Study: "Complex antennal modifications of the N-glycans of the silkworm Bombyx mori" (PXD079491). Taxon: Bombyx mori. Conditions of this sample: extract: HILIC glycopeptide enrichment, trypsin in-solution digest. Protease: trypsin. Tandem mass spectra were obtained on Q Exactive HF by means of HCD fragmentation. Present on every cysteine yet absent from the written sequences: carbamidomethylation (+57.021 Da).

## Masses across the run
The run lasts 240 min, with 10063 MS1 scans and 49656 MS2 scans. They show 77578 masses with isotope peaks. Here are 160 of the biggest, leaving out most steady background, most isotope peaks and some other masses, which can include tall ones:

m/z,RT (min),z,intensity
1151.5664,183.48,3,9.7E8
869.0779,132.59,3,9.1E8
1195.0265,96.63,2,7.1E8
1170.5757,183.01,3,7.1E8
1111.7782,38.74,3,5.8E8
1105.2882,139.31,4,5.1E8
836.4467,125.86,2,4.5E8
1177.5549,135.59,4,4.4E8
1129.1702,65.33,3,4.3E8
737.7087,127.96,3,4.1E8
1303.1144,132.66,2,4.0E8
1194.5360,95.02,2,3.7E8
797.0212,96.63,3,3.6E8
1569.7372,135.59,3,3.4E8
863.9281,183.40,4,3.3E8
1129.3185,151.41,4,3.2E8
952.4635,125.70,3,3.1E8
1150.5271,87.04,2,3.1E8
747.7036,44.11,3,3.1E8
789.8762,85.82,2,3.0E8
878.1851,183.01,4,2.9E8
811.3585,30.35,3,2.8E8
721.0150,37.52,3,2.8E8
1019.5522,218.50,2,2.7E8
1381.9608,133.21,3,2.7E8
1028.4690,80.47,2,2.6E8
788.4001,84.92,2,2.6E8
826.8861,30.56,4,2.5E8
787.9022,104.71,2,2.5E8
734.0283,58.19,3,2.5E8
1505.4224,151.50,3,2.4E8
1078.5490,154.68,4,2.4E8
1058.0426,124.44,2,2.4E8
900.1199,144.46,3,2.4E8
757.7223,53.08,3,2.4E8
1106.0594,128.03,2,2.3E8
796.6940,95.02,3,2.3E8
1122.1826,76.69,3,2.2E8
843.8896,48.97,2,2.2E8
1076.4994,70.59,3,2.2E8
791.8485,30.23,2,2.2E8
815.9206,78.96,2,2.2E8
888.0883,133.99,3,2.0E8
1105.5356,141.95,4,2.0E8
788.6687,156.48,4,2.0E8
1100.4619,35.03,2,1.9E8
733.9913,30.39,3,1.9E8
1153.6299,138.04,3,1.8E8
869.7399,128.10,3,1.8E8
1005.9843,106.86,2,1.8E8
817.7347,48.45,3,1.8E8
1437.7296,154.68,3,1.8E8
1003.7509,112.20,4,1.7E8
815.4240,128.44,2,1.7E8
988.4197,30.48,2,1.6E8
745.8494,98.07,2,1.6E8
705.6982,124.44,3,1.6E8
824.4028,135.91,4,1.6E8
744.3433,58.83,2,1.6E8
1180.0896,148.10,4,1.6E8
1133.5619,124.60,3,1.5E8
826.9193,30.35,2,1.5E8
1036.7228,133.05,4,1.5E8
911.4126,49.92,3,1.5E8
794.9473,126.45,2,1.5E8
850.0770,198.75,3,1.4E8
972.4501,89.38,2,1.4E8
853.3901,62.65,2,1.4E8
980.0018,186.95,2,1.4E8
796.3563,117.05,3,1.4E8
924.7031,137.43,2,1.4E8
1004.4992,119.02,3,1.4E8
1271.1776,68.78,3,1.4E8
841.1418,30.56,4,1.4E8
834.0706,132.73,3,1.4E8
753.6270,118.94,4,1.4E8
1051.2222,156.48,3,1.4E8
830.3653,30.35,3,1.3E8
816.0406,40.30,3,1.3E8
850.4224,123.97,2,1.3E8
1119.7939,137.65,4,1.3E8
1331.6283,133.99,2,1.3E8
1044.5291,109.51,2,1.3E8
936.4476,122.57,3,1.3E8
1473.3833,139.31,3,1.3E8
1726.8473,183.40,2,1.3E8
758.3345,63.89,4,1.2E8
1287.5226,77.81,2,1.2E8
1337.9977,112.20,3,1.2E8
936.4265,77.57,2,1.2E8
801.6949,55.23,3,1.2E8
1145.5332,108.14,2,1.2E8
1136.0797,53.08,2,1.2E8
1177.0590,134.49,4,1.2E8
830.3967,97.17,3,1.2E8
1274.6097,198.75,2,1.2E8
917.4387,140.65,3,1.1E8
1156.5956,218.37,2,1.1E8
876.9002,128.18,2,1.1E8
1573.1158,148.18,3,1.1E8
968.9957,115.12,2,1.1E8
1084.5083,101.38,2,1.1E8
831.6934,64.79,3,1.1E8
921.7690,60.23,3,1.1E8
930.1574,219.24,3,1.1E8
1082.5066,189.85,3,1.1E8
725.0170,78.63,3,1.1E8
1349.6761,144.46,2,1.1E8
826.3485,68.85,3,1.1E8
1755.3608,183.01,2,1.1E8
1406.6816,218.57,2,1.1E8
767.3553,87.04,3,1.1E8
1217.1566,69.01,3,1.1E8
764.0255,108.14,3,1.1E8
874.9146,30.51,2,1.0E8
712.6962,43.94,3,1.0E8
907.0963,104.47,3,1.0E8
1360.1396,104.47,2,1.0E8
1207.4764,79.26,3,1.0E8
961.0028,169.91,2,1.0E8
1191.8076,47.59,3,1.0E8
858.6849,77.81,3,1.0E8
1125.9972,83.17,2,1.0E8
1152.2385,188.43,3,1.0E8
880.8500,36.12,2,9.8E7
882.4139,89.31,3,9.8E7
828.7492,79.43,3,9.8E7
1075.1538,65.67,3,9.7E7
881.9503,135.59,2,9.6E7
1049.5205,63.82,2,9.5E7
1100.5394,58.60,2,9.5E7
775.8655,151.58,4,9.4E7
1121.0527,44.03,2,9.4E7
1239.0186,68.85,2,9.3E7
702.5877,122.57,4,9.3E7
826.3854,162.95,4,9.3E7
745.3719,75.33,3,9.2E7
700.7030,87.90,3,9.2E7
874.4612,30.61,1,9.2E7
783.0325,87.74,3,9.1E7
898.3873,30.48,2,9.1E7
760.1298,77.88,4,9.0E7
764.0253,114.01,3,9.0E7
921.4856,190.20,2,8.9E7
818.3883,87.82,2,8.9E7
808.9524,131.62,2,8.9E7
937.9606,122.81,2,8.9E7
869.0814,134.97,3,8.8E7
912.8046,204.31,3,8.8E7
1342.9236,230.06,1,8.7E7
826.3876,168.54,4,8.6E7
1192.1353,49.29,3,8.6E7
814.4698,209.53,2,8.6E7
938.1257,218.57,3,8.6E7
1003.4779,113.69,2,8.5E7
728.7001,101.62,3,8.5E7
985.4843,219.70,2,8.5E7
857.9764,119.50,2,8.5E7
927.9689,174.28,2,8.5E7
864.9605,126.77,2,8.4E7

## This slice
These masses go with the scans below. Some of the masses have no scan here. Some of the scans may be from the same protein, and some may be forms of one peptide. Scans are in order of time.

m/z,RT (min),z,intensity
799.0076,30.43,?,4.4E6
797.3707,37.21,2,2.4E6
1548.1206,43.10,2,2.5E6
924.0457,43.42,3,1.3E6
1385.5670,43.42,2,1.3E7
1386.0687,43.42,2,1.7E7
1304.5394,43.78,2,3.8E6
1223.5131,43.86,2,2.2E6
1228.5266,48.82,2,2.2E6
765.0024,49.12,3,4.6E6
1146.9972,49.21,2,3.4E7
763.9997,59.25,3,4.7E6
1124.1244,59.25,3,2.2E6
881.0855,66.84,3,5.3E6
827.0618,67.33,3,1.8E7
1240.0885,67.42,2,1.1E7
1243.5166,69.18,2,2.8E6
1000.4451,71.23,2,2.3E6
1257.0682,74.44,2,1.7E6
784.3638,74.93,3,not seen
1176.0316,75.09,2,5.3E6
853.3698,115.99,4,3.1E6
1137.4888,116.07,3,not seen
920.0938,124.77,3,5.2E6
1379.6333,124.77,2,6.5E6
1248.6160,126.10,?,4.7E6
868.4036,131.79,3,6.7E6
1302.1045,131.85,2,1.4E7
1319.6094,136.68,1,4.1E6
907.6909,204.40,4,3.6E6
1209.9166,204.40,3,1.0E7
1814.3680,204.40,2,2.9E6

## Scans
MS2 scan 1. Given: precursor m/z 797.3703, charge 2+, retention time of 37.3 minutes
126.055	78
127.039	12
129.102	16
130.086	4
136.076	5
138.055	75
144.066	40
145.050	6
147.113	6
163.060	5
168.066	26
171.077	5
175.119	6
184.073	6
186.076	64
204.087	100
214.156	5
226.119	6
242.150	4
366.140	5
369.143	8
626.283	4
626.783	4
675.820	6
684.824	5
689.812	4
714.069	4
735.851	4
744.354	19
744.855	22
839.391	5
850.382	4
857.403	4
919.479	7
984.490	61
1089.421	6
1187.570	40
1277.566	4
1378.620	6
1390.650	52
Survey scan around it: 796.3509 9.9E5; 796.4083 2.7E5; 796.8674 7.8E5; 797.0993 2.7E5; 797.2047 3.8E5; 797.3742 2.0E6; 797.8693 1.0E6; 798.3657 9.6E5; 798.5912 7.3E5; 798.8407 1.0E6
What each peak is:
- 147.113: y(1)
- 1089.421: b(9)
- 129.102: y(1)-H2O
- 130.086: y(1)-NH3
ID: RGSQPCQCDLTGSK
P(correct): 60%
Next best: none

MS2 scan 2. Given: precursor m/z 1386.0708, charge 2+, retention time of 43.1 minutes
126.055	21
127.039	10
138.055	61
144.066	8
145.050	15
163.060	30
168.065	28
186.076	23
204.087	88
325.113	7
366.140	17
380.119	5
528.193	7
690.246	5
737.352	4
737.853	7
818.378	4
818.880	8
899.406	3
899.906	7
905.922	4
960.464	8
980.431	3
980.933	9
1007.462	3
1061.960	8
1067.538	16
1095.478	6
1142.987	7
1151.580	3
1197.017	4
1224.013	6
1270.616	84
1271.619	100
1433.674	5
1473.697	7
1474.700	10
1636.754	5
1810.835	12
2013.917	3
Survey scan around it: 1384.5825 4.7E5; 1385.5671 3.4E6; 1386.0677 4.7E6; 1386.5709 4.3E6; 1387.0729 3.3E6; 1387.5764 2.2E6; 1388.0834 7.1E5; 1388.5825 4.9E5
What each peak is: none made
ID: not identified

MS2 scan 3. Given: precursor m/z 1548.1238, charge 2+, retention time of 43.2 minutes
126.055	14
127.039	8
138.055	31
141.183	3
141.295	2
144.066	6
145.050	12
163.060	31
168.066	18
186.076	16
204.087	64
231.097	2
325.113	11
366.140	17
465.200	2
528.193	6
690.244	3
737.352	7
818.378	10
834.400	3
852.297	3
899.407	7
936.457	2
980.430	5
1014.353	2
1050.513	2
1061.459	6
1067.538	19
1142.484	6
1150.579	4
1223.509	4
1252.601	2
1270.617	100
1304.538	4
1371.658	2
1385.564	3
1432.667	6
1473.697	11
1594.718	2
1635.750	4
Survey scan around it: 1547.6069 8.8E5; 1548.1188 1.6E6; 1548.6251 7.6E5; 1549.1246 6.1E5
What each peak is:
- 231.097: b(2)
- 465.200: b(4)
- 834.400: b(8)
- 138.055: ox HexNAc fragment
- 144.066: ox HexNAc fragment
- 168.066: ox HexNAc-2H2O
- 186.076: ox HexNAc-H2O
- 204.087: ox HexNAc
- 366.140: ox HexHexNAc
- 528.193: ox Hex2HexNAc
- 737.352: Y2^2+
- 818.378: Y3^2+
- 899.407: Y4^2+
- 980.430: Y5^2+
- 1067.538: Y0
- 1270.617: Y1
- 1473.697: Y2
- 1635.750: Y3
ID: TEYAIAN[Glycan:HexNAc2Hex10]ASK selected as M+1
P(correct): 90%
Next best: none

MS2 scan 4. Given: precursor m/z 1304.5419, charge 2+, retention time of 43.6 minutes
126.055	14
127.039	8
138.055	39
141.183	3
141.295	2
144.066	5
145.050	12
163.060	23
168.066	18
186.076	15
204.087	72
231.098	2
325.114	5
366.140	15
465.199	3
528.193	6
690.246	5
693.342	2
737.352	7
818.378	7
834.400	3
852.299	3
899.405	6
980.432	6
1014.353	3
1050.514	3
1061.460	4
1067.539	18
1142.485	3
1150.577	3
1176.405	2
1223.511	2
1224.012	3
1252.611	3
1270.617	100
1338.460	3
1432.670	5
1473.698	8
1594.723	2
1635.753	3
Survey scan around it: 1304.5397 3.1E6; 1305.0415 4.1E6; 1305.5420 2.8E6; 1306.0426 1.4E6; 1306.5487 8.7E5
What each peak is:
- 231.098: b(2)
- 465.199: b(4)
- 834.400: b(8)
- 138.055: ox HexNAc fragment
- 144.066: ox HexNAc fragment
- 168.066: ox HexNAc-2H2O
- 186.076: ox HexNAc-H2O
- 204.087: ox HexNAc
- 366.140: ox HexHexNAc
- 528.193: ox Hex2HexNAc
- 737.352: Y2^2+
- 818.378: Y3^2+
- 899.405: Y4^2+
- 980.432: Y5^2+
- 1067.539: Y0
- 1270.617: Y1
- 1473.698: Y2
- 1635.753: Y3
ID: TEYAIAN[Glycan:HexNAc2Hex7]ASK
P(correct): 90%
Next best: none

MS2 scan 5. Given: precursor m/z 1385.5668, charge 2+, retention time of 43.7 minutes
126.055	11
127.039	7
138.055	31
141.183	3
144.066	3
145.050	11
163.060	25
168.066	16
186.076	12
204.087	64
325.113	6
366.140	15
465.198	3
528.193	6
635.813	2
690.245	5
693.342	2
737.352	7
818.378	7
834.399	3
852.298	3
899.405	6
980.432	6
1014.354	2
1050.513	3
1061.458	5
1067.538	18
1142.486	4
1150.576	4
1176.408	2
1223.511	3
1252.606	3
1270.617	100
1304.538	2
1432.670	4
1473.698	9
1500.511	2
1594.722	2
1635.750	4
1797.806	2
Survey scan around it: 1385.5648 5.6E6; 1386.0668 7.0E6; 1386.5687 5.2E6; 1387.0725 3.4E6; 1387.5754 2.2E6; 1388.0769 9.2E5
What each peak is:
- 465.198: b(4)
- 834.399: b(8)
- 138.055: ox HexNAc fragment
- 144.066: ox HexNAc fragment
- 168.066: ox HexNAc-2H2O
- 186.076: ox HexNAc-H2O
- 204.087: ox HexNAc
- 366.140: ox HexHexNAc
- 528.193: ox Hex2HexNAc
- 635.813: Y1^2+
- 737.352: Y2^2+
- 818.378: Y3^2+
- 899.405: Y4^2+
- 980.432: Y5^2+
- 1067.538: Y0
- 1270.617: Y1
- 1473.698: Y2
- 1635.750: Y3
- 1797.806: Y4
ID: TEYAIAN[Glycan:HexNAc2Hex8]ASK
P(correct): 90%
Next best: none

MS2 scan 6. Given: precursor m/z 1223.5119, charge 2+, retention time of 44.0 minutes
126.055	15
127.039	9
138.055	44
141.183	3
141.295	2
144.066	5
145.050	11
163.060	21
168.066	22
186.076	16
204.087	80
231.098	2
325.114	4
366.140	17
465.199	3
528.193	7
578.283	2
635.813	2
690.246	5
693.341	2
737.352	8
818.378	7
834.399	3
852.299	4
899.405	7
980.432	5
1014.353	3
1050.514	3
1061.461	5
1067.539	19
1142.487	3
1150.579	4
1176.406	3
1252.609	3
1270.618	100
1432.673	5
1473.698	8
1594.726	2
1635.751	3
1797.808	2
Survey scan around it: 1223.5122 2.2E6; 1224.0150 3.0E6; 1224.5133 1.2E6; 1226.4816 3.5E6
What each peak is:
- 231.098: b(2)
- 465.199: b(4)
- 578.283: b(5)
- 834.399: b(8)
- 138.055: ox HexNAc fragment
- 144.066: ox HexNAc fragment
- 168.066: ox HexNAc-2H2O
- 186.076: ox HexNAc-H2O
- 204.087: ox HexNAc
- 366.140: ox HexHexNAc
- 528.193: ox Hex2HexNAc
- 635.813: Y1^2+
- 737.352: Y2^2+
- 818.378: Y3^2+
- 899.405: Y4^2+
- 980.432: Y5^2+
- 1067.539: Y0
- 1270.618: Y1
- 1473.698: Y2
- 1635.751: Y3
- 1797.808: Y4
ID: TEYAIAN[Glycan:HexNAc2Hex6]ASK
P(correct): 90%
Next best: none

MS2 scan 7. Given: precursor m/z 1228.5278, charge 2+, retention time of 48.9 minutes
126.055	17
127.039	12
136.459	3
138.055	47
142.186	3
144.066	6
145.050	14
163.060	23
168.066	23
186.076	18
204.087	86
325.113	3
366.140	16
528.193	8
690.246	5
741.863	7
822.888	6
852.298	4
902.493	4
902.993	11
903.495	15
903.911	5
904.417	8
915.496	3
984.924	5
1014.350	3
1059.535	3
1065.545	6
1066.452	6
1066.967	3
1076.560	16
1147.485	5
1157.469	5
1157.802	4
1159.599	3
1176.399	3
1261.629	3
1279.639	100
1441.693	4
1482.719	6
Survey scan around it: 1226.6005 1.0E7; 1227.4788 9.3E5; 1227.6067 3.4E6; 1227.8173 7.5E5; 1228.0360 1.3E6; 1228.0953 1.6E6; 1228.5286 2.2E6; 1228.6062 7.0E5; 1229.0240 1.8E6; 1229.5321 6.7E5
What each peak is: none made
ID: none found

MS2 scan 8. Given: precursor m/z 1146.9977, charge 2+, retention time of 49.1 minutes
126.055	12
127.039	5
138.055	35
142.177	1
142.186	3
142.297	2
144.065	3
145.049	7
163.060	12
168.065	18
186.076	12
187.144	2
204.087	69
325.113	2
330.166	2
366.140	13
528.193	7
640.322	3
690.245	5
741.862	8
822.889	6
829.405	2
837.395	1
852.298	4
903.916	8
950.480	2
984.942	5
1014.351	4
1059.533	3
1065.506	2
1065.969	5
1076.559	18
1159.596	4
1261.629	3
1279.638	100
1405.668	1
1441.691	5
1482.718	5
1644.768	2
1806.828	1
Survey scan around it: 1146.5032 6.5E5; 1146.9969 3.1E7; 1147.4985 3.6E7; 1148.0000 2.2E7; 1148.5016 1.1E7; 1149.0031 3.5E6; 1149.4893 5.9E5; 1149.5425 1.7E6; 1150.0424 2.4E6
What each peak is:
- 330.166: b(3)
- 829.405: b(8)
- 187.144: a(2)
- 138.055: ox HexNAc fragment
- 144.065: ox HexNAc fragment
- 168.065: ox HexNAc-2H2O
- 186.076: ox HexNAc-H2O
- 204.087: ox HexNAc
- 366.140: ox HexHexNAc
- 528.193: ox Hex2HexNAc
- 640.322: Y1^2+
- 741.862: Y2^2+
- 822.889: Y3^2+
- 903.916: Y4^2+
- 984.942: Y5^2+
- 1076.559: Y0
- 1279.638: Y1
- 1482.718: Y2
- 1644.768: Y3
- 1806.828: Y4
ID: TLDLSNN[Glycan:HexNAc2Hex5]ATK
P(correct): 90%
Next best: none

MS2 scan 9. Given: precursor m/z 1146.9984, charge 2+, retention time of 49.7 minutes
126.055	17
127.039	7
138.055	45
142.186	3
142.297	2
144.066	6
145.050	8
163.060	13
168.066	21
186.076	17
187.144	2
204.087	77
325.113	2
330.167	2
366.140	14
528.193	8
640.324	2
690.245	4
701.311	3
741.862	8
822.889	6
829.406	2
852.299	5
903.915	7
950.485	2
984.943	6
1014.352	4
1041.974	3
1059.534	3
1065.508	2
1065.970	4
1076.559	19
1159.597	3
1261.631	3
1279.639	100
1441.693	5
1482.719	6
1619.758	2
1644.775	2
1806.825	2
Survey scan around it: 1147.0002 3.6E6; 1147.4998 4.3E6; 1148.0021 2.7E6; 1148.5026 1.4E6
What each peak is:
- 330.167: b(3)
- 829.406: b(8)
- 187.144: a(2)
- 138.055: ox HexNAc fragment
- 144.066: ox HexNAc fragment
- 168.066: ox HexNAc-2H2O
- 186.076: ox HexNAc-H2O
- 204.087: ox HexNAc
- 366.140: ox HexHexNAc
- 528.193: ox Hex2HexNAc
- 640.324: Y1^2+
- 741.862: Y2^2+
- 822.889: Y3^2+
- 903.915: Y4^2+
- 984.943: Y5^2+
- 1076.559: Y0
- 1279.639: Y1
- 1482.719: Y2
- 1644.775: Y3
- 1806.825: Y4
ID: TLDLSNN[Glycan:HexNAc2Hex5]ATK
P(correct): 90%
Next best: none

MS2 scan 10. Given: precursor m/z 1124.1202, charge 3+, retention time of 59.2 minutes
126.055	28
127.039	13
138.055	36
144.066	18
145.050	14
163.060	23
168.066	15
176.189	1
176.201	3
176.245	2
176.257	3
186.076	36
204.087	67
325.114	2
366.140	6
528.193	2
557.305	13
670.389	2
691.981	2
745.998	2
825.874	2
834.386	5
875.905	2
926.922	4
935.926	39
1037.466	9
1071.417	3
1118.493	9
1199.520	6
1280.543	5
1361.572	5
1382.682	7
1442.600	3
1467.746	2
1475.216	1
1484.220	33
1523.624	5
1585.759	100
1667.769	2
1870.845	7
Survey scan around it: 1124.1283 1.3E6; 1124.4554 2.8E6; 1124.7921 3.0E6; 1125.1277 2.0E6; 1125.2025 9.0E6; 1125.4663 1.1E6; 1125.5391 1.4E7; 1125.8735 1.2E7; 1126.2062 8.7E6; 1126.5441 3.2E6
What each peak is: none made
ID: unknown

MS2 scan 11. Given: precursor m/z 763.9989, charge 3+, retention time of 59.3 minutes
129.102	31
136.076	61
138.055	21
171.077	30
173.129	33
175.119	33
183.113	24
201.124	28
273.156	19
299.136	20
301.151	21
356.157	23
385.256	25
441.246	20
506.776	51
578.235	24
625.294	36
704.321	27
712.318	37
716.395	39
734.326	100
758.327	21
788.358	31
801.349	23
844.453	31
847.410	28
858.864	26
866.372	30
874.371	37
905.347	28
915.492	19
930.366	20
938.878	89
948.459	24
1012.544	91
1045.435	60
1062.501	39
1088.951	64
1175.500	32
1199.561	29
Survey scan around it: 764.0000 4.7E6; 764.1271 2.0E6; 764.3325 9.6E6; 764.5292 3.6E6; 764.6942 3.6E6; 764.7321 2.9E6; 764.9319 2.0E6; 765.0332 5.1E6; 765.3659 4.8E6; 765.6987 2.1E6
What each peak is:
- 175.119: y(1)
- 578.235: y(4)
- 734.326: y(6)
- 847.410: y(7)
- 948.459: y(8)
- 1062.501: y(9)
- 1199.561: y(10)
- 801.349: y(13)^2+
- 858.864: y(14)^2+
- 938.878: y(15)^2+
- 1045.435: y(18)^2+
- 1088.951: y(19)^2+
- 201.124: b(2)
- 930.366: y(15)-NH3^2+
- 183.113: b(2)-H2O
- 173.129: a(2)
- 758.327: precursor-NH3^3+
- 301.151: internal SGGV
ID: ISGGVCDNCQHNTIGVNCER
P(correct): 99%
Next best: none

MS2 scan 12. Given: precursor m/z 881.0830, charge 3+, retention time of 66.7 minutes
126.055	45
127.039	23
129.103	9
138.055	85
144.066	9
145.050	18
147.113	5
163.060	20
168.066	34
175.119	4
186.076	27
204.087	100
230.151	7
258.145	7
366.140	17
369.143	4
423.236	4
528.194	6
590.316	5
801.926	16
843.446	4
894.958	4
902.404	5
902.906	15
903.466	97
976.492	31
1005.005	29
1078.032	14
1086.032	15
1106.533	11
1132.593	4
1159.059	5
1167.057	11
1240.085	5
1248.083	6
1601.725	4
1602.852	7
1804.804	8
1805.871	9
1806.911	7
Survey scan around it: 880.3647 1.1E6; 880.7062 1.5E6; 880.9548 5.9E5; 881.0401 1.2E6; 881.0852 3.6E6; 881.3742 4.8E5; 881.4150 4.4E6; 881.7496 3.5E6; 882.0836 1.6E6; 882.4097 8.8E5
What each peak is:
- 147.113: y(1)
- 590.316: y(5)
- 1132.593: y(10)
- 129.103: y(1)-H2O
- 258.145: y(2)-H2O
- 138.055: ox HexNAc fragment
- 144.066: ox HexNAc fragment
- 168.066: ox HexNAc-2H2O
- 186.076: ox HexNAc-H2O
- 204.087: ox HexNAc
- 366.140: ox HexHexNAc
- 528.194: ox Hex2HexNAc
- 801.926: Y0^2+
- 903.466: Y1^2+
- 976.492: Y1+Fuc^2+
- 1005.005: Y2^2+
- 1078.032: Y2+Fuc^2+
- 1086.032: Y3^2+
- 1167.057: Y4^2+
- 1248.083: Y5^2+
- 1602.852: Y0
ID: KVNETAEQLSNLEK with an N-glycan of about 1038 Da, composition not settled
P(correct): 90%
Next best: none

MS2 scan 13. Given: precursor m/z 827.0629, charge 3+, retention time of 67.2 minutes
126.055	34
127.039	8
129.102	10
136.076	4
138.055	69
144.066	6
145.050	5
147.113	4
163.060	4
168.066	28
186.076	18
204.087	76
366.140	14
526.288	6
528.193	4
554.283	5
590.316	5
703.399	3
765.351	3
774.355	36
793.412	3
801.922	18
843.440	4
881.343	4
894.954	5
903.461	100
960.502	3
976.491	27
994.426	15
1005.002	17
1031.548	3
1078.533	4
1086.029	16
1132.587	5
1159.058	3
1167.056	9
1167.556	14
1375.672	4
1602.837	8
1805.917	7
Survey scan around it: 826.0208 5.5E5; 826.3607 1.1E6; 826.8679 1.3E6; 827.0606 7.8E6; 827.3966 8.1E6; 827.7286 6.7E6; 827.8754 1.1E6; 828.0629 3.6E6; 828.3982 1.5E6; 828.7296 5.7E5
What each peak is:
- 147.113: y(1)
- 590.316: y(5)
- 703.399: y(6)
- 960.502: y(8)
- 1031.548: y(9)
- 1132.587: y(10)
- 1375.672: y(12)
- 129.102: y(1)-H2O
- 138.055: ox HexNAc fragment
- 144.066: ox HexNAc fragment
- 168.066: ox HexNAc-2H2O
- 186.076: ox HexNAc-H2O
- 204.087: ox HexNAc
- 366.140: ox HexHexNAc
- 528.193: ox Hex2HexNAc
- 801.922: Y0^2+
- 903.461: Y1^2+
- 976.491: Y1+Fuc^2+
- 1005.002: Y2^2+
- 1086.029: Y3^2+
- 1167.056: Y4^2+
- 1602.837: Y0
- 1805.917: Y1
- 1167.556: Y4^2+ iso1
ID: KVNETAEQLSNLEK, glycosylated (about 876 Da of glycan, composition uncertain)
P(correct): 90%
Next best: none

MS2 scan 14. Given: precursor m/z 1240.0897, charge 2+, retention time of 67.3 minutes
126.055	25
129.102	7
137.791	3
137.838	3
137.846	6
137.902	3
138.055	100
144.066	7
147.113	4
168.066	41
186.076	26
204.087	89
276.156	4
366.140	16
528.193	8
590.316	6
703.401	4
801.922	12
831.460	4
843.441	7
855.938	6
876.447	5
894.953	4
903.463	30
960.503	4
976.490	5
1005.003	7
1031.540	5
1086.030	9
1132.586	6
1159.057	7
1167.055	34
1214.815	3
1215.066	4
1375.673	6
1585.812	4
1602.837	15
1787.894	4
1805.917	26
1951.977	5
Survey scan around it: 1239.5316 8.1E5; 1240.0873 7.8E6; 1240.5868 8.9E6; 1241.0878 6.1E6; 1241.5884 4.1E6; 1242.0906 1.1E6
What each peak is:
- 147.113: y(1)
- 276.156: y(2)
- 590.316: y(5)
- 703.401: y(6)
- 831.460: y(7)
- 960.503: y(8)
- 1031.540: y(9)
- 1132.586: y(10)
- 1375.673: y(12)
- 129.102: y(1)-H2O
- 138.055: ox HexNAc fragment
- 144.066: ox HexNAc fragment
- 168.066: ox HexNAc-2H2O
- 186.076: ox HexNAc-H2O
- 204.087: ox HexNAc
- 366.140: ox HexHexNAc
- 528.193: ox Hex2HexNAc
- 801.922: Y0^2+
- 903.463: Y1^2+
- 976.490: Y1+Fuc^2+
- 1005.003: Y2^2+
- 1086.030: Y3^2+
- 1167.055: Y4^2+
- 1602.837: Y0
- 1805.917: Y1
- 1951.977: Y1+Fuc
ID: KVN[Glycan:HexNAc2Hex2Fuc1]ETAEQLSNLEK
P(correct): 90%
Next best: none

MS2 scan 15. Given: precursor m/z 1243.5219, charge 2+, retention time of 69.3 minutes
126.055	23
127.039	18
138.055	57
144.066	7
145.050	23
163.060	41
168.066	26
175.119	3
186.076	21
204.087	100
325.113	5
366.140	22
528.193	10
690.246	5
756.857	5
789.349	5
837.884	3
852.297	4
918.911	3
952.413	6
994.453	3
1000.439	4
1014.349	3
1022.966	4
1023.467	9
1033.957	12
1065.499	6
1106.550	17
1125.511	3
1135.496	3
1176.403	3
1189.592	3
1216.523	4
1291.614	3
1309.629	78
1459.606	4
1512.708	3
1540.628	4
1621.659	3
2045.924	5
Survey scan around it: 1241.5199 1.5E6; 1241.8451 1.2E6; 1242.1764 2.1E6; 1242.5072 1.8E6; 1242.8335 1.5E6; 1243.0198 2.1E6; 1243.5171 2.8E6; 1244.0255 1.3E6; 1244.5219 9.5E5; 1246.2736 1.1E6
What each peak is: none made
ID: unidentified

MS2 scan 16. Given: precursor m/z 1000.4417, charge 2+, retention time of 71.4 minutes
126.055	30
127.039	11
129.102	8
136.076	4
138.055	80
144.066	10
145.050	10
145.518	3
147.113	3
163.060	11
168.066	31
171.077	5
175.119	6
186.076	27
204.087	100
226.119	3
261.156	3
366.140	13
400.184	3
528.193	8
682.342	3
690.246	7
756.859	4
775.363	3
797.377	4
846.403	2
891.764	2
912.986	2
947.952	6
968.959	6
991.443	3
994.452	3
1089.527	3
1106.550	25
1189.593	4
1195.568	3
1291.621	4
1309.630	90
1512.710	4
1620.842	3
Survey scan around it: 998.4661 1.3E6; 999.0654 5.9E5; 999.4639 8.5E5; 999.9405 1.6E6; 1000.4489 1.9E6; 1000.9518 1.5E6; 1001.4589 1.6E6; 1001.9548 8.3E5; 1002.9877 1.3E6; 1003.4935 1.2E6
What each peak is:
- 147.113: y(1)
- 261.156: y(2)
- 400.184: b(4)
- 775.363: b(7)
- 846.403: b(8)
- 129.102: y(1)-H2O
- 138.055: ox HexNAc fragment
- 144.066: ox HexNAc fragment
- 168.066: ox HexNAc-2H2O
- 186.076: ox HexNAc-H2O
- 204.087: ox HexNAc
- 366.140: ox HexHexNAc
- 528.193: ox Hex2HexNAc
- 756.859: Y2^2+
- 1106.550: Y0
- 1309.630: Y1
- 1512.710: Y2
ID: AEQALDFAN[Glycan:HexNAc2Hex3]K selected as M+1
P(correct): 90%
Next best: none

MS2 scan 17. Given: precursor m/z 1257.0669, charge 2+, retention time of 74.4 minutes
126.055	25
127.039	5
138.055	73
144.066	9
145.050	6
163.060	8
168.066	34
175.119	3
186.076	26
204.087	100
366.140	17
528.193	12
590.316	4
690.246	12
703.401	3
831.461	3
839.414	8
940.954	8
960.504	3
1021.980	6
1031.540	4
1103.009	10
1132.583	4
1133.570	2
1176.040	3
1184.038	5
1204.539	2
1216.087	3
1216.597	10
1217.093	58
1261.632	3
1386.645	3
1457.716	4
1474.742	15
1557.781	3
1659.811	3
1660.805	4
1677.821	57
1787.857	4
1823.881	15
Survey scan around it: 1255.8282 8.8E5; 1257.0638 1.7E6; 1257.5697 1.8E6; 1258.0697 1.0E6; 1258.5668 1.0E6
What each peak is:
- 590.316: y(5)
- 703.401: y(6)
- 831.461: y(7)
- 960.504: y(8)
- 1031.540: y(9)
- 1132.583: y(10)
- 1261.632: y(11)
- 138.055: ox HexNAc fragment
- 144.066: ox HexNAc fragment
- 168.066: ox HexNAc-2H2O
- 186.076: ox HexNAc-H2O
- 204.087: ox HexNAc
- 366.140: ox HexHexNAc
- 528.193: ox Hex2HexNAc
- 839.414: Y1^2+
- 940.954: Y2^2+
- 1021.980: Y3^2+
- 1103.009: Y4^2+
- 1184.038: Y5^2+
- 1474.742: Y0
- 1677.821: Y1
- 1823.881: Y1+Fuc
ID: VN[Glycan:HexNAc2Hex3Fuc1]ETAEQLSNLEK
P(correct): 90%
Next best: none

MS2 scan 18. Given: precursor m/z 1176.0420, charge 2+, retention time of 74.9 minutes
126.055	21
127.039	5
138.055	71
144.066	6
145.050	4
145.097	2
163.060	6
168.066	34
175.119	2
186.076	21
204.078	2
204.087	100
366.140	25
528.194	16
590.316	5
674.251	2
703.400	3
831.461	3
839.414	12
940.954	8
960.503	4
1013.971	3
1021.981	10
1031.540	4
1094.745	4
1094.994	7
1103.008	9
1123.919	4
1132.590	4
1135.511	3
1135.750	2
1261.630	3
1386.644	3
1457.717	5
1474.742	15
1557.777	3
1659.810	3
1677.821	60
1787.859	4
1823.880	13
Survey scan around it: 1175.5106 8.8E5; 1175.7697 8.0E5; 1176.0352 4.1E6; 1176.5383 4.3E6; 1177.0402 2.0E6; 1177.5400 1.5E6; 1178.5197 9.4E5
What each peak is:
- 590.316: y(5)
- 703.400: y(6)
- 831.461: y(7)
- 960.503: y(8)
- 1031.540: y(9)
- 1132.590: y(10)
- 1261.630: y(11)
- 138.055: ox HexNAc fragment
- 144.066: ox HexNAc fragment
- 168.066: ox HexNAc-2H2O
- 186.076: ox HexNAc-H2O
- 204.087: ox HexNAc
- 366.140: ox HexHexNAc
- 528.194: ox Hex2HexNAc
- 839.414: Y1^2+
- 940.954: Y2^2+
- 1021.981: Y3^2+
- 1103.008: Y4^2+
- 1474.742: Y0
- 1677.821: Y1
- 1823.880: Y1+Fuc
ID: VN[Glycan:HexNAc2Hex2Fuc1]ETAEQLSNLEK
P(correct): 90%
Next best: none

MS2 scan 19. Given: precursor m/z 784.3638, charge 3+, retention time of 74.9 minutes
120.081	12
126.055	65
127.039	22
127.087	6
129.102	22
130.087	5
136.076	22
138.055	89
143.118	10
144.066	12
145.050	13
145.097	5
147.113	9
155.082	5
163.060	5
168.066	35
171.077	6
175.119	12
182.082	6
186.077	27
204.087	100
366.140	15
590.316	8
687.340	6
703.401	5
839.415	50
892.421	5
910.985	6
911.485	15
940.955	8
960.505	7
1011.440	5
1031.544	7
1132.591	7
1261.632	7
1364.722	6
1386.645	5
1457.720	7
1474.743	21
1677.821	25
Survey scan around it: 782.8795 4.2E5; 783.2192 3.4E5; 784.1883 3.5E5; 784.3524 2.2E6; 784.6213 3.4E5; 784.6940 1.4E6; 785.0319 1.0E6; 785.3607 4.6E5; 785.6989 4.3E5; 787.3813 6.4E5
What each peak is:
- 147.113: y(1)
- 590.316: y(5)
- 703.401: y(6)
- 960.505: y(8)
- 1031.544: y(9)
- 1132.591: y(10)
- 1261.632: y(11)
- 129.102: y(1)-H2O
- 130.087: y(1)-NH3
- 138.055: ox HexNAc fragment
- 144.066: ox HexNAc fragment
- 168.066: ox HexNAc-2H2O
- 186.077: ox HexNAc-H2O
- 204.087: ox HexNAc
- 366.140: ox HexHexNAc
- 839.415: Y1^2+
- 940.955: Y2^2+
- 1474.743: Y0
- 1677.821: Y1
ID: VNETAEQLSNLEK plus an N-glycan near 876 Da; its composition is open
P(correct): 90%
Next best: none

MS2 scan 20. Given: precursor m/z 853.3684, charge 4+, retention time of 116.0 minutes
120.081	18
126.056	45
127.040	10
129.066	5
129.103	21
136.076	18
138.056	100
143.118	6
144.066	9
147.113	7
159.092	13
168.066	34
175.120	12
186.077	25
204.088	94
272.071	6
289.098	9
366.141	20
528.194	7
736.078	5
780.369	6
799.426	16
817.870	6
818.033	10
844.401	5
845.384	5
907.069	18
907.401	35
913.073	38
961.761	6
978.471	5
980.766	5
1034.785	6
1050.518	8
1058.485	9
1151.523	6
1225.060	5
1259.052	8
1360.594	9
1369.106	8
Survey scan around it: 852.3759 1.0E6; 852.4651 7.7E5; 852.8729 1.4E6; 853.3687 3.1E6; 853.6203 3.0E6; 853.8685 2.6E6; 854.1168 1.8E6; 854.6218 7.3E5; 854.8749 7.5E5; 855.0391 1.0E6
What each peak is:
- 175.120: y(1)
- 799.426: y(6)
- 1050.518: y(8)
- 289.098: b(2)
- 272.071: b(2)-NH3
- 138.056: ox HexNAc fragment
- 144.066: ox HexNAc fragment
- 168.066: ox HexNAc-2H2O
- 186.077: ox HexNAc-H2O
- 204.088: ox HexNAc
- 366.141: ox HexHexNAc
- 528.194: ox Hex2HexNAc
- 845.384: Y0^3+
- 913.073: Y1^3+
- 961.761: Y1+Fuc^3+
- 980.766: Y2^3+
- 1034.785: Y3^3+
- 1369.106: Y1^2+
- 120.081: immonium F
- 136.076: immonium Y
- 159.092: immonium W
ID: QCFWCDSTN[Glycan:HexNAc2Hex2Fuc1]ATLHNPYLNHR
P(correct): 90%
Next best: none

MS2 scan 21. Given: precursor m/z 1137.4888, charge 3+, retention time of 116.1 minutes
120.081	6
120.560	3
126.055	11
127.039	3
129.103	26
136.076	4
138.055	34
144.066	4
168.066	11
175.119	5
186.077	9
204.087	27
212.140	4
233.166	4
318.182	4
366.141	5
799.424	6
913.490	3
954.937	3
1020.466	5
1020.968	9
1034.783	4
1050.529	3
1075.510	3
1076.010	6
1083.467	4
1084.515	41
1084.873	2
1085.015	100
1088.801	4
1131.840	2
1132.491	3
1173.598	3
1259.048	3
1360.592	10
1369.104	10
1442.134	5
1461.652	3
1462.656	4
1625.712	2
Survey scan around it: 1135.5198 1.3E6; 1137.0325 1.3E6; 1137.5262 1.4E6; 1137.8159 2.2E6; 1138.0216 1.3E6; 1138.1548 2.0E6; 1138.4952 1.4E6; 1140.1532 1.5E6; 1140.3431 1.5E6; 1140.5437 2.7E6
What each peak is: none made
ID: unknown

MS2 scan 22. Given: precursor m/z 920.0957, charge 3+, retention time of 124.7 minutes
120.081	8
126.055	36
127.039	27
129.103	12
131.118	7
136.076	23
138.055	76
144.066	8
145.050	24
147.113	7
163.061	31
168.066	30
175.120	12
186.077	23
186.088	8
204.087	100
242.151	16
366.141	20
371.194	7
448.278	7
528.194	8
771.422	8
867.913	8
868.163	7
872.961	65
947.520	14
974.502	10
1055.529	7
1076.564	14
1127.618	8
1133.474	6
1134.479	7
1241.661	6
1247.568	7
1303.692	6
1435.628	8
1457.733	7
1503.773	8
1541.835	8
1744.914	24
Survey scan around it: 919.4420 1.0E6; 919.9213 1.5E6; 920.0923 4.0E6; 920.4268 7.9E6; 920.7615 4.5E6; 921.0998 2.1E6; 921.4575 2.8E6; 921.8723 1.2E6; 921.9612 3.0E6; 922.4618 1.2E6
What each peak is:
- 175.120: y(1)
- 242.151: b(2)
- 371.194: b(3)
- 138.055: ox HexNAc fragment
- 144.066: ox HexNAc fragment
- 168.066: ox HexNAc-2H2O
- 186.077: ox HexNAc-H2O
- 204.087: ox HexNAc
- 366.141: ox HexHexNAc
- 528.194: ox Hex2HexNAc
- 771.422: Y0^2+
- 872.961: Y1^2+
- 974.502: Y2^2+
- 1055.529: Y3^2+
- 1541.835: Y0
- 1744.914: Y1
- 186.088: internal AN
ID: LQEANLEGALNLTR carrying about 1216 Da of N-glycan of unsettled composition
P(correct): 90%
Next best: none

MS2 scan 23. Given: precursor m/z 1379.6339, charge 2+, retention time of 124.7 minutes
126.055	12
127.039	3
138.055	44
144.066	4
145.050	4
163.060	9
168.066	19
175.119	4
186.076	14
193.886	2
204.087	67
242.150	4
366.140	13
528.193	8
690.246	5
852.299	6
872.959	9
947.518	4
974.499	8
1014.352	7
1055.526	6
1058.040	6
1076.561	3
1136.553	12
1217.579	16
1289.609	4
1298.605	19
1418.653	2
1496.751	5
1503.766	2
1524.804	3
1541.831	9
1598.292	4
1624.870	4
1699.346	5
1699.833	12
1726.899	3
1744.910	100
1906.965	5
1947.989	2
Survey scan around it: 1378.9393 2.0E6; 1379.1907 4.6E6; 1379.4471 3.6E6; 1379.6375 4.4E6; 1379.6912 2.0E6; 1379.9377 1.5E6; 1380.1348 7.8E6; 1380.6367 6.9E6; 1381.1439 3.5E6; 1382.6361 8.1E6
What each peak is: none made
ID: no reliable match

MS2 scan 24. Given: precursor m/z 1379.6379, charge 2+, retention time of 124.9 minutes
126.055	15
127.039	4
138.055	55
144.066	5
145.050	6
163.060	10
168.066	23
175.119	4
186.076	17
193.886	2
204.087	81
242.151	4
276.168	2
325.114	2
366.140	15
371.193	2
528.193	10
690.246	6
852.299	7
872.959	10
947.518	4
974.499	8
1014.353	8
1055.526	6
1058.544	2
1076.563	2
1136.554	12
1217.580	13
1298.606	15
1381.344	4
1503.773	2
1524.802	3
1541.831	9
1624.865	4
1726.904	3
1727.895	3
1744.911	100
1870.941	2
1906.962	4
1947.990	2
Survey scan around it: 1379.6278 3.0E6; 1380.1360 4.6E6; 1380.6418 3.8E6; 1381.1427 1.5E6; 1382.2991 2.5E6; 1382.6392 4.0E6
What each peak is:
- 175.119: y(1)
- 276.168: y(2)
- 242.151: b(2)
- 371.193: b(3)
- 1136.554: b(11)-NH3
- 138.055: ox HexNAc fragment
- 144.066: ox HexNAc fragment
- 168.066: ox HexNAc-2H2O
- 186.076: ox HexNAc-H2O
- 204.087: ox HexNAc
- 366.140: ox HexHexNAc
- 528.193: ox Hex2HexNAc
- 872.959: Y1^2+
- 974.499: Y2^2+
- 1055.526: Y3^2+
- 1217.580: Y5^2+
- 1541.831: Y0
- 1744.911: Y1
- 1947.990: Y2
ID: LQEANLEGALN[Glycan:HexNAc2Hex5]LTR
P(correct): 90%
Next best: none

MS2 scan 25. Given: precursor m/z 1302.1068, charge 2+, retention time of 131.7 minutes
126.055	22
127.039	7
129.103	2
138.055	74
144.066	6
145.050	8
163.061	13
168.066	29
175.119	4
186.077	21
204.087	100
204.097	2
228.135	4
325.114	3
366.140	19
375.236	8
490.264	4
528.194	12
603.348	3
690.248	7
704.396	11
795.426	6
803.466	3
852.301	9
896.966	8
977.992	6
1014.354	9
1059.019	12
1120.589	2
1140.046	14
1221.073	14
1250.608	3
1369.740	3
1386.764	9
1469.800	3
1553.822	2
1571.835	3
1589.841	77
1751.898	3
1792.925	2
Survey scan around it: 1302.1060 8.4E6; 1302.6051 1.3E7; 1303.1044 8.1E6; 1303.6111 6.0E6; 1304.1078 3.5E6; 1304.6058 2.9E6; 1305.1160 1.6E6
What each peak is:
- 175.119: y(1)
- 375.236: y(3)
- 490.264: y(4)
- 603.348: y(5)
- 704.396: y(6)
- 803.466: y(7)
- 228.135: b(2)
- 138.055: ox HexNAc fragment
- 144.066: ox HexNAc fragment
- 168.066: ox HexNAc-2H2O
- 186.077: ox HexNAc-H2O
- 204.087: ox HexNAc
- 366.140: ox HexHexNAc
- 528.194: ox Hex2HexNAc
- 795.426: Y1^2+
- 896.966: Y2^2+
- 977.992: Y3^2+
- 1059.019: Y4^2+
- 1140.046: Y5^2+
- 1386.764: Y0
- 1589.841: Y1
- 1792.925: Y2
ID: INLENVTLDSIR carrying about 1216 Da of N-glycan of unsettled composition
P(correct): 90%
Next best: none

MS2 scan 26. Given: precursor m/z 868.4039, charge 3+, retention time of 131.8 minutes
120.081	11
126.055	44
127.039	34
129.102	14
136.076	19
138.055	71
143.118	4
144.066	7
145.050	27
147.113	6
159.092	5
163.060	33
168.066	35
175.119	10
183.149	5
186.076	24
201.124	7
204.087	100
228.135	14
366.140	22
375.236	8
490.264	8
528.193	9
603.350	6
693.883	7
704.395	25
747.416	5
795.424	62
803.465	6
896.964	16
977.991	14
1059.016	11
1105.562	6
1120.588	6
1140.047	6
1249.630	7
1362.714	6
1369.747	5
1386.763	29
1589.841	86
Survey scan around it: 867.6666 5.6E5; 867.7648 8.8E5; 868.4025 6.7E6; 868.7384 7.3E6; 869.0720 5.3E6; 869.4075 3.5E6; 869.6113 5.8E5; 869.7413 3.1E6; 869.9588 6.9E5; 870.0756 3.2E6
What each peak is:
- 175.119: y(1)
- 375.236: y(3)
- 490.264: y(4)
- 603.350: y(5)
- 704.395: y(6)
- 803.465: y(7)
- 228.135: b(2)
- 138.055: ox HexNAc fragment
- 144.066: ox HexNAc fragment
- 168.066: ox HexNAc-2H2O
- 186.076: ox HexNAc-H2O
- 204.087: ox HexNAc
- 366.140: ox HexHexNAc
- 528.193: ox Hex2HexNAc
- 693.883: Y0^2+
- 795.424: Y1^2+
- 896.964: Y2^2+
- 977.991: Y3^2+
- 1059.016: Y4^2+
- 1140.047: Y5^2+
- 1386.763: Y0
- 1589.841: Y1
- 201.124: internal VT
ID: INLENVTLDSIR, glycosylated (about 1216 Da of glycan, composition uncertain)
P(correct): 90%
Next best: none

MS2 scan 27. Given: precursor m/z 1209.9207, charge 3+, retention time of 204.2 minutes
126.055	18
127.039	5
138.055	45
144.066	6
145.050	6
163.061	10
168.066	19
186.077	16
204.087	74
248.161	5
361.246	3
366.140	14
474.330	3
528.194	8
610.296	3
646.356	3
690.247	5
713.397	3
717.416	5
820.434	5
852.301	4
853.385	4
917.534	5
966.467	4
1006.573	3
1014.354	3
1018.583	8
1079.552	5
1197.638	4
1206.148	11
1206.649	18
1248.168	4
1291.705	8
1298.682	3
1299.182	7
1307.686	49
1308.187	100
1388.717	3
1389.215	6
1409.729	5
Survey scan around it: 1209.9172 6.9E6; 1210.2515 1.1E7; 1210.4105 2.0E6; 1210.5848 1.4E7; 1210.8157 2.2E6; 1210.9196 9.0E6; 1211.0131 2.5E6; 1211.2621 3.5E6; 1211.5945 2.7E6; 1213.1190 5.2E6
What each peak is:
- 248.161: y(2)
- 361.246: y(3)
- 474.330: y(4)
- 717.416: y(6)
- 917.534: y(8)
- 1018.583: y(9)
- 610.296: b(6)
- 853.385: b(8)
- 966.467: b(9)
- 1079.552: b(10)
- 138.055: ox HexNAc fragment
- 144.066: ox HexNAc fragment
- 168.066: ox HexNAc-2H2O
- 186.077: ox HexNAc-H2O
- 204.087: ox HexNAc
- 366.140: ox HexHexNAc
- 528.194: ox Hex2HexNAc
- 1206.148: Y0^2+
- 1307.686: Y1^2+
- 1206.649: Y0^2+ iso1
- 1308.187: Y1^2+ iso1
ID: HGQSTVQDLLSNITSIQDLLTK plus an N-glycan near 1216 Da; its composition is open
P(correct): 90%
Next best: none

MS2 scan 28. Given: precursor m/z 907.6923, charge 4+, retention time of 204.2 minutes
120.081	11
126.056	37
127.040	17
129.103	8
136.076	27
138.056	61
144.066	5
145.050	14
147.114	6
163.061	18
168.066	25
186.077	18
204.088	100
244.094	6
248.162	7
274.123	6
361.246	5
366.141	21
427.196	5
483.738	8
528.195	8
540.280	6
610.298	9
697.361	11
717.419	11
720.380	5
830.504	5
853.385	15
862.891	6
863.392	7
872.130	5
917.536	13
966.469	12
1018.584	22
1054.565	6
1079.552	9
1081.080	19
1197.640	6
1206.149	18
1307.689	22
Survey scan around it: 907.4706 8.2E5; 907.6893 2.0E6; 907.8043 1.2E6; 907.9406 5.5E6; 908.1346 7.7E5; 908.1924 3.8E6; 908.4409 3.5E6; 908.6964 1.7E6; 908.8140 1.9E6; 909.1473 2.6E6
What each peak is:
- 147.114: y(1)
- 248.162: y(2)
- 361.246: y(3)
- 717.419: y(6)
- 830.504: y(7)
- 917.536: y(8)
- 1018.584: y(9)
- 610.298: b(6)
- 853.385: b(8)
- 427.196: b(8)^2+
- 966.469: b(9)
- 483.738: b(9)^2+
- 1079.552: b(10)
- 540.280: b(10)^2+
- 697.361: b(13)^2+
- 129.103: y(1)-H2O
- 138.056: ox HexNAc fragment
- 144.066: ox HexNAc fragment
- 168.066: ox HexNAc-2H2O
- 186.077: ox HexNAc-H2O
- 204.088: ox HexNAc
- 366.141: ox HexHexNAc
- 528.195: ox Hex2HexNAc
- 872.130: Y1^3+
- 1206.149: Y0^2+
- 1307.689: Y1^2+
- 244.094: internal QD
ID: HGQSTVQDLLSNITSIQDLLTK plus an N-glycan near 1216 Da; its composition is open
P(correct): 90%
Next best: none

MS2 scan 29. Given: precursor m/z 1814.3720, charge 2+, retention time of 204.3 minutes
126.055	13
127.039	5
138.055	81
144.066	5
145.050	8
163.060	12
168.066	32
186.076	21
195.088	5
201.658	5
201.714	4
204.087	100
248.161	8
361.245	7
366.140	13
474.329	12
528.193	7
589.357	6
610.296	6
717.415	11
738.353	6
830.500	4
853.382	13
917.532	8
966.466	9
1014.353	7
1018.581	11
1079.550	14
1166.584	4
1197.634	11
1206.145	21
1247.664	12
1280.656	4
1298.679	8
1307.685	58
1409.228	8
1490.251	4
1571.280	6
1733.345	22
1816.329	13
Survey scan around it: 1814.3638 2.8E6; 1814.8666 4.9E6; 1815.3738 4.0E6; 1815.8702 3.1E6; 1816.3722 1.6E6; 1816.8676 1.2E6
What each peak is:
- 248.161: y(2)
- 361.245: y(3)
- 474.329: y(4)
- 589.357: y(5)
- 717.415: y(6)
- 830.500: y(7)
- 917.532: y(8)
- 1018.581: y(9)
- 195.088: b(2)
- 610.296: b(6)
- 738.353: b(7)
- 853.382: b(8)
- 966.466: b(9)
- 1079.550: b(10)
- 1166.584: b(11)
- 138.055: ox HexNAc fragment
- 144.066: ox HexNAc fragment
- 168.066: ox HexNAc-2H2O
- 186.076: ox HexNAc-H2O
- 204.087: ox HexNAc
- 366.140: ox HexHexNAc
- 528.193: ox Hex2HexNAc
- 1206.145: Y0^2+
- 1307.685: Y1^2+
- 1409.228: Y2^2+
- 1490.251: Y3^2+
- 1571.280: Y4^2+
ID: HGQSTVQDLLSNITSIQDLLTK, glycosylated (about 1216 Da of glycan, composition uncertain)
P(correct): 90%
Next best: none

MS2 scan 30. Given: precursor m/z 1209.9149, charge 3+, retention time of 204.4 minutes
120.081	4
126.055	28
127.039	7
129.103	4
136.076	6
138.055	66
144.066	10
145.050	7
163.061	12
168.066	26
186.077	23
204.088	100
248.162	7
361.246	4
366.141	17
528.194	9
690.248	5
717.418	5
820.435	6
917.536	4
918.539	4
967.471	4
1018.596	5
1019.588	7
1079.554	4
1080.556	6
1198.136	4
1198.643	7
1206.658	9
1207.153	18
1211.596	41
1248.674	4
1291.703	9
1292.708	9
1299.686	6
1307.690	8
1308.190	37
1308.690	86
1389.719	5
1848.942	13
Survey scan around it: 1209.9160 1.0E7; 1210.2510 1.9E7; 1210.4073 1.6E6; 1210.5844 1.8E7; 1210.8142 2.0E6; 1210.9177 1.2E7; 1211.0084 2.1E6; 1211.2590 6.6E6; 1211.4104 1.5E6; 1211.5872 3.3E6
What each peak is: none made
ID: not identified

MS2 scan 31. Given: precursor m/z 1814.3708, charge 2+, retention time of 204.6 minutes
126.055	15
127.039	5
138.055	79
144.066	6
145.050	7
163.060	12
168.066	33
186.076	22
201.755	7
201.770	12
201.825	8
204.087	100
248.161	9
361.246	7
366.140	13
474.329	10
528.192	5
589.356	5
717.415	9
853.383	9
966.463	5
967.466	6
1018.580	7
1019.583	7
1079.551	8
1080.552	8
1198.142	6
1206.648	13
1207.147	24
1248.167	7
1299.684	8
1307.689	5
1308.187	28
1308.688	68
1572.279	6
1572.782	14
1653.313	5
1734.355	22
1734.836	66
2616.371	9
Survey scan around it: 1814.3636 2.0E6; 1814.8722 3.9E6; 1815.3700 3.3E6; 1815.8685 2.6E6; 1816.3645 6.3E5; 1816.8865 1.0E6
What each peak is: none made
ID: none found

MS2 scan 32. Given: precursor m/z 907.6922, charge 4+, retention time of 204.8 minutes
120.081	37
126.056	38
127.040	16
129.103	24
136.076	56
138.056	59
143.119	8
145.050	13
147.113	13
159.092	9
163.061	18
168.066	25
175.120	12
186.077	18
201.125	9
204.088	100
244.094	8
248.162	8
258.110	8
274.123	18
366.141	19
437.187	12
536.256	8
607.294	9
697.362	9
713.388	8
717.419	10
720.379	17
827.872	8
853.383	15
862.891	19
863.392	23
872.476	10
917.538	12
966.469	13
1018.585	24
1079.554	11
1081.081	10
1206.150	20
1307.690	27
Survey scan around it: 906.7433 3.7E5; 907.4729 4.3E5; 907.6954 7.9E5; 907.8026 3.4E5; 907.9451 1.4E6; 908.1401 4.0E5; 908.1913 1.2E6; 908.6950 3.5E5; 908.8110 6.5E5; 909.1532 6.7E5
What each peak is:
- 147.113: y(1)
- 248.162: y(2)
- 717.419: y(6)
- 917.538: y(8)
- 1018.585: y(9)
- 853.383: b(8)
- 966.469: b(9)
- 1079.554: b(10)
- 697.362: b(13)^2+
- 129.103: y(1)-H2O
- 138.056: ox HexNAc fragment
- 168.066: ox HexNAc-2H2O
- 186.077: ox HexNAc-H2O
- 204.088: ox HexNAc
- 366.141: ox HexHexNAc
- 1206.150: Y0^2+
- 1307.690: Y1^2+
- 201.125: internal TV
- 244.094: internal QD
ID: HGQSTVQDLLSNITSIQDLLTK plus an N-glycan near 1216 Da; its composition is open
P(correct): 90%
Next best: none

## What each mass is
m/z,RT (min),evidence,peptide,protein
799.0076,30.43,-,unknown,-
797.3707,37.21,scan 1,RGSQPCQCDLTGSK (uncertain),"Laminin subunit beta-2 (A0A8R1WKK3), if the peptide is right"
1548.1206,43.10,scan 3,TEYAIAN[Glycan:HexNAc2Hex10]ASK selected as M+1,Laminin subunit beta-2 (A0A8R1WKK3)
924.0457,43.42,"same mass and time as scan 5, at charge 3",TEYAIAN[Glycan:HexNAc2Hex8]ASK,Laminin subunit beta-2 (A0A8R1WKK3)
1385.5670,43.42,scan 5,TEYAIAN[Glycan:HexNAc2Hex8]ASK,Laminin subunit beta-2 (A0A8R1WKK3)
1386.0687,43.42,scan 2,unknown,-
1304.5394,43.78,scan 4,TEYAIAN[Glycan:HexNAc2Hex7]ASK,Laminin subunit beta-2 (A0A8R1WKK3)
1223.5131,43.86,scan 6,TEYAIAN[Glycan:HexNAc2Hex6]ASK,Laminin subunit beta-2 (A0A8R1WKK3)
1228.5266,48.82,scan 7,unknown,-
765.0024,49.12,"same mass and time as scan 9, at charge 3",TLDLSNN[Glycan:HexNAc2Hex5]ATK,Laminin subunit beta-2 (A0A8R1WKK3)
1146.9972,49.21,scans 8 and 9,TLDLSNN[Glycan:HexNAc2Hex5]ATK,Laminin subunit beta-2 (A0A8R1WKK3)
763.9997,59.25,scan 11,ISGGVCDNCQHNTIGVNCER,Laminin subunit beta-2 (A0A8R1WKK3)
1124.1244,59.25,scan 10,unknown,-
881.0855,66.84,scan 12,KVNETAEQLSNLEK carrying about 1038 Da of N-glycan of unsettled composition,Laminin subunit beta-2 (A0A8R1WKK3)
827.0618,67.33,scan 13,"KVNETAEQLSNLEK, glycosylated (about 876 Da of glycan, composition uncertain)",Laminin subunit beta-2 (A0A8R1WKK3)
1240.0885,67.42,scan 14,KVN[Glycan:HexNAc2Hex2Fuc1]ETAEQLSNLEK,Laminin subunit beta-2 (A0A8R1WKK3)
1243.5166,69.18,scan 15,unknown,-
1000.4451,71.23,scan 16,AEQALDFAN[Glycan:HexNAc2Hex3]K selected as M+1,Laminin subunit beta-2 (A0A8R1WKK3)
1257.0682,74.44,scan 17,VN[Glycan:HexNAc2Hex3Fuc1]ETAEQLSNLEK,Laminin subunit beta-2 (A0A8R1WKK3)
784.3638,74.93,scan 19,"VNETAEQLSNLEK with an N-glycan of about 876 Da, composition not settled",Laminin subunit beta-2 (A0A8R1WKK3)
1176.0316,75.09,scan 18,VN[Glycan:HexNAc2Hex2Fuc1]ETAEQLSNLEK,Laminin subunit beta-2 (A0A8R1WKK3)
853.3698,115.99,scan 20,QCFWCDSTN[Glycan:HexNAc2Hex2Fuc1]ATLHNPYLNHR,Laminin subunit beta-2 (A0A8R1WKK3)
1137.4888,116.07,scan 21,unknown,-
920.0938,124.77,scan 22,"LQEANLEGALNLTR with an N-glycan of about 1216 Da, composition not settled",Laminin subunit beta-2 (A0A8R1WKK3)
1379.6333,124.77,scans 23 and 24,LQEANLEGALN[Glycan:HexNAc2Hex5]LTR,Laminin subunit beta-2 (A0A8R1WKK3)
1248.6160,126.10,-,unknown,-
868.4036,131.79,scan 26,INLENVTLDSIR carrying about 1216 Da of N-glycan of unsettled composition,Laminin subunit beta-2 (A0A8R1WKK3)
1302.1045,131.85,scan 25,"INLENVTLDSIR with an N-glycan of about 1216 Da, composition not settled",Laminin subunit beta-2 (A0A8R1WKK3)
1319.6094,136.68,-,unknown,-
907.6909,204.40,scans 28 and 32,"HGQSTVQDLLSNITSIQDLLTK, glycosylated (about 1216 Da of glycan, composition uncertain)",Laminin subunit beta-2 (A0A8R1WKK3)
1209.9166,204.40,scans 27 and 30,HGQSTVQDLLSNITSIQDLLTK plus an N-glycan near 1216 Da; its composition is open,Laminin subunit beta-2 (A0A8R1WKK3)
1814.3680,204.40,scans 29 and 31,"HGQSTVQDLLSNITSIQDLLTK, glycosylated (about 1216 Da of glycan, composition uncertain)",Laminin subunit beta-2 (A0A8R1WKK3)

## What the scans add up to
- Scans 3, 4, 5, 6, 8, 9, 11, 12, 13, 14, 16, 17, 18, 19, 20, 22, 24, 25, 26, 27, 28, 29 and 32: 10 peptides of Laminin subunit beta-2 (A0A8R1WKK3). These scans cover residues 82-101, 361-380, 1199-1208, 1241-1262, 1281-1292, 1302-1325, 1376-1389 and 1430-1439 of its 1779 residues. Scan 1 may belong here too.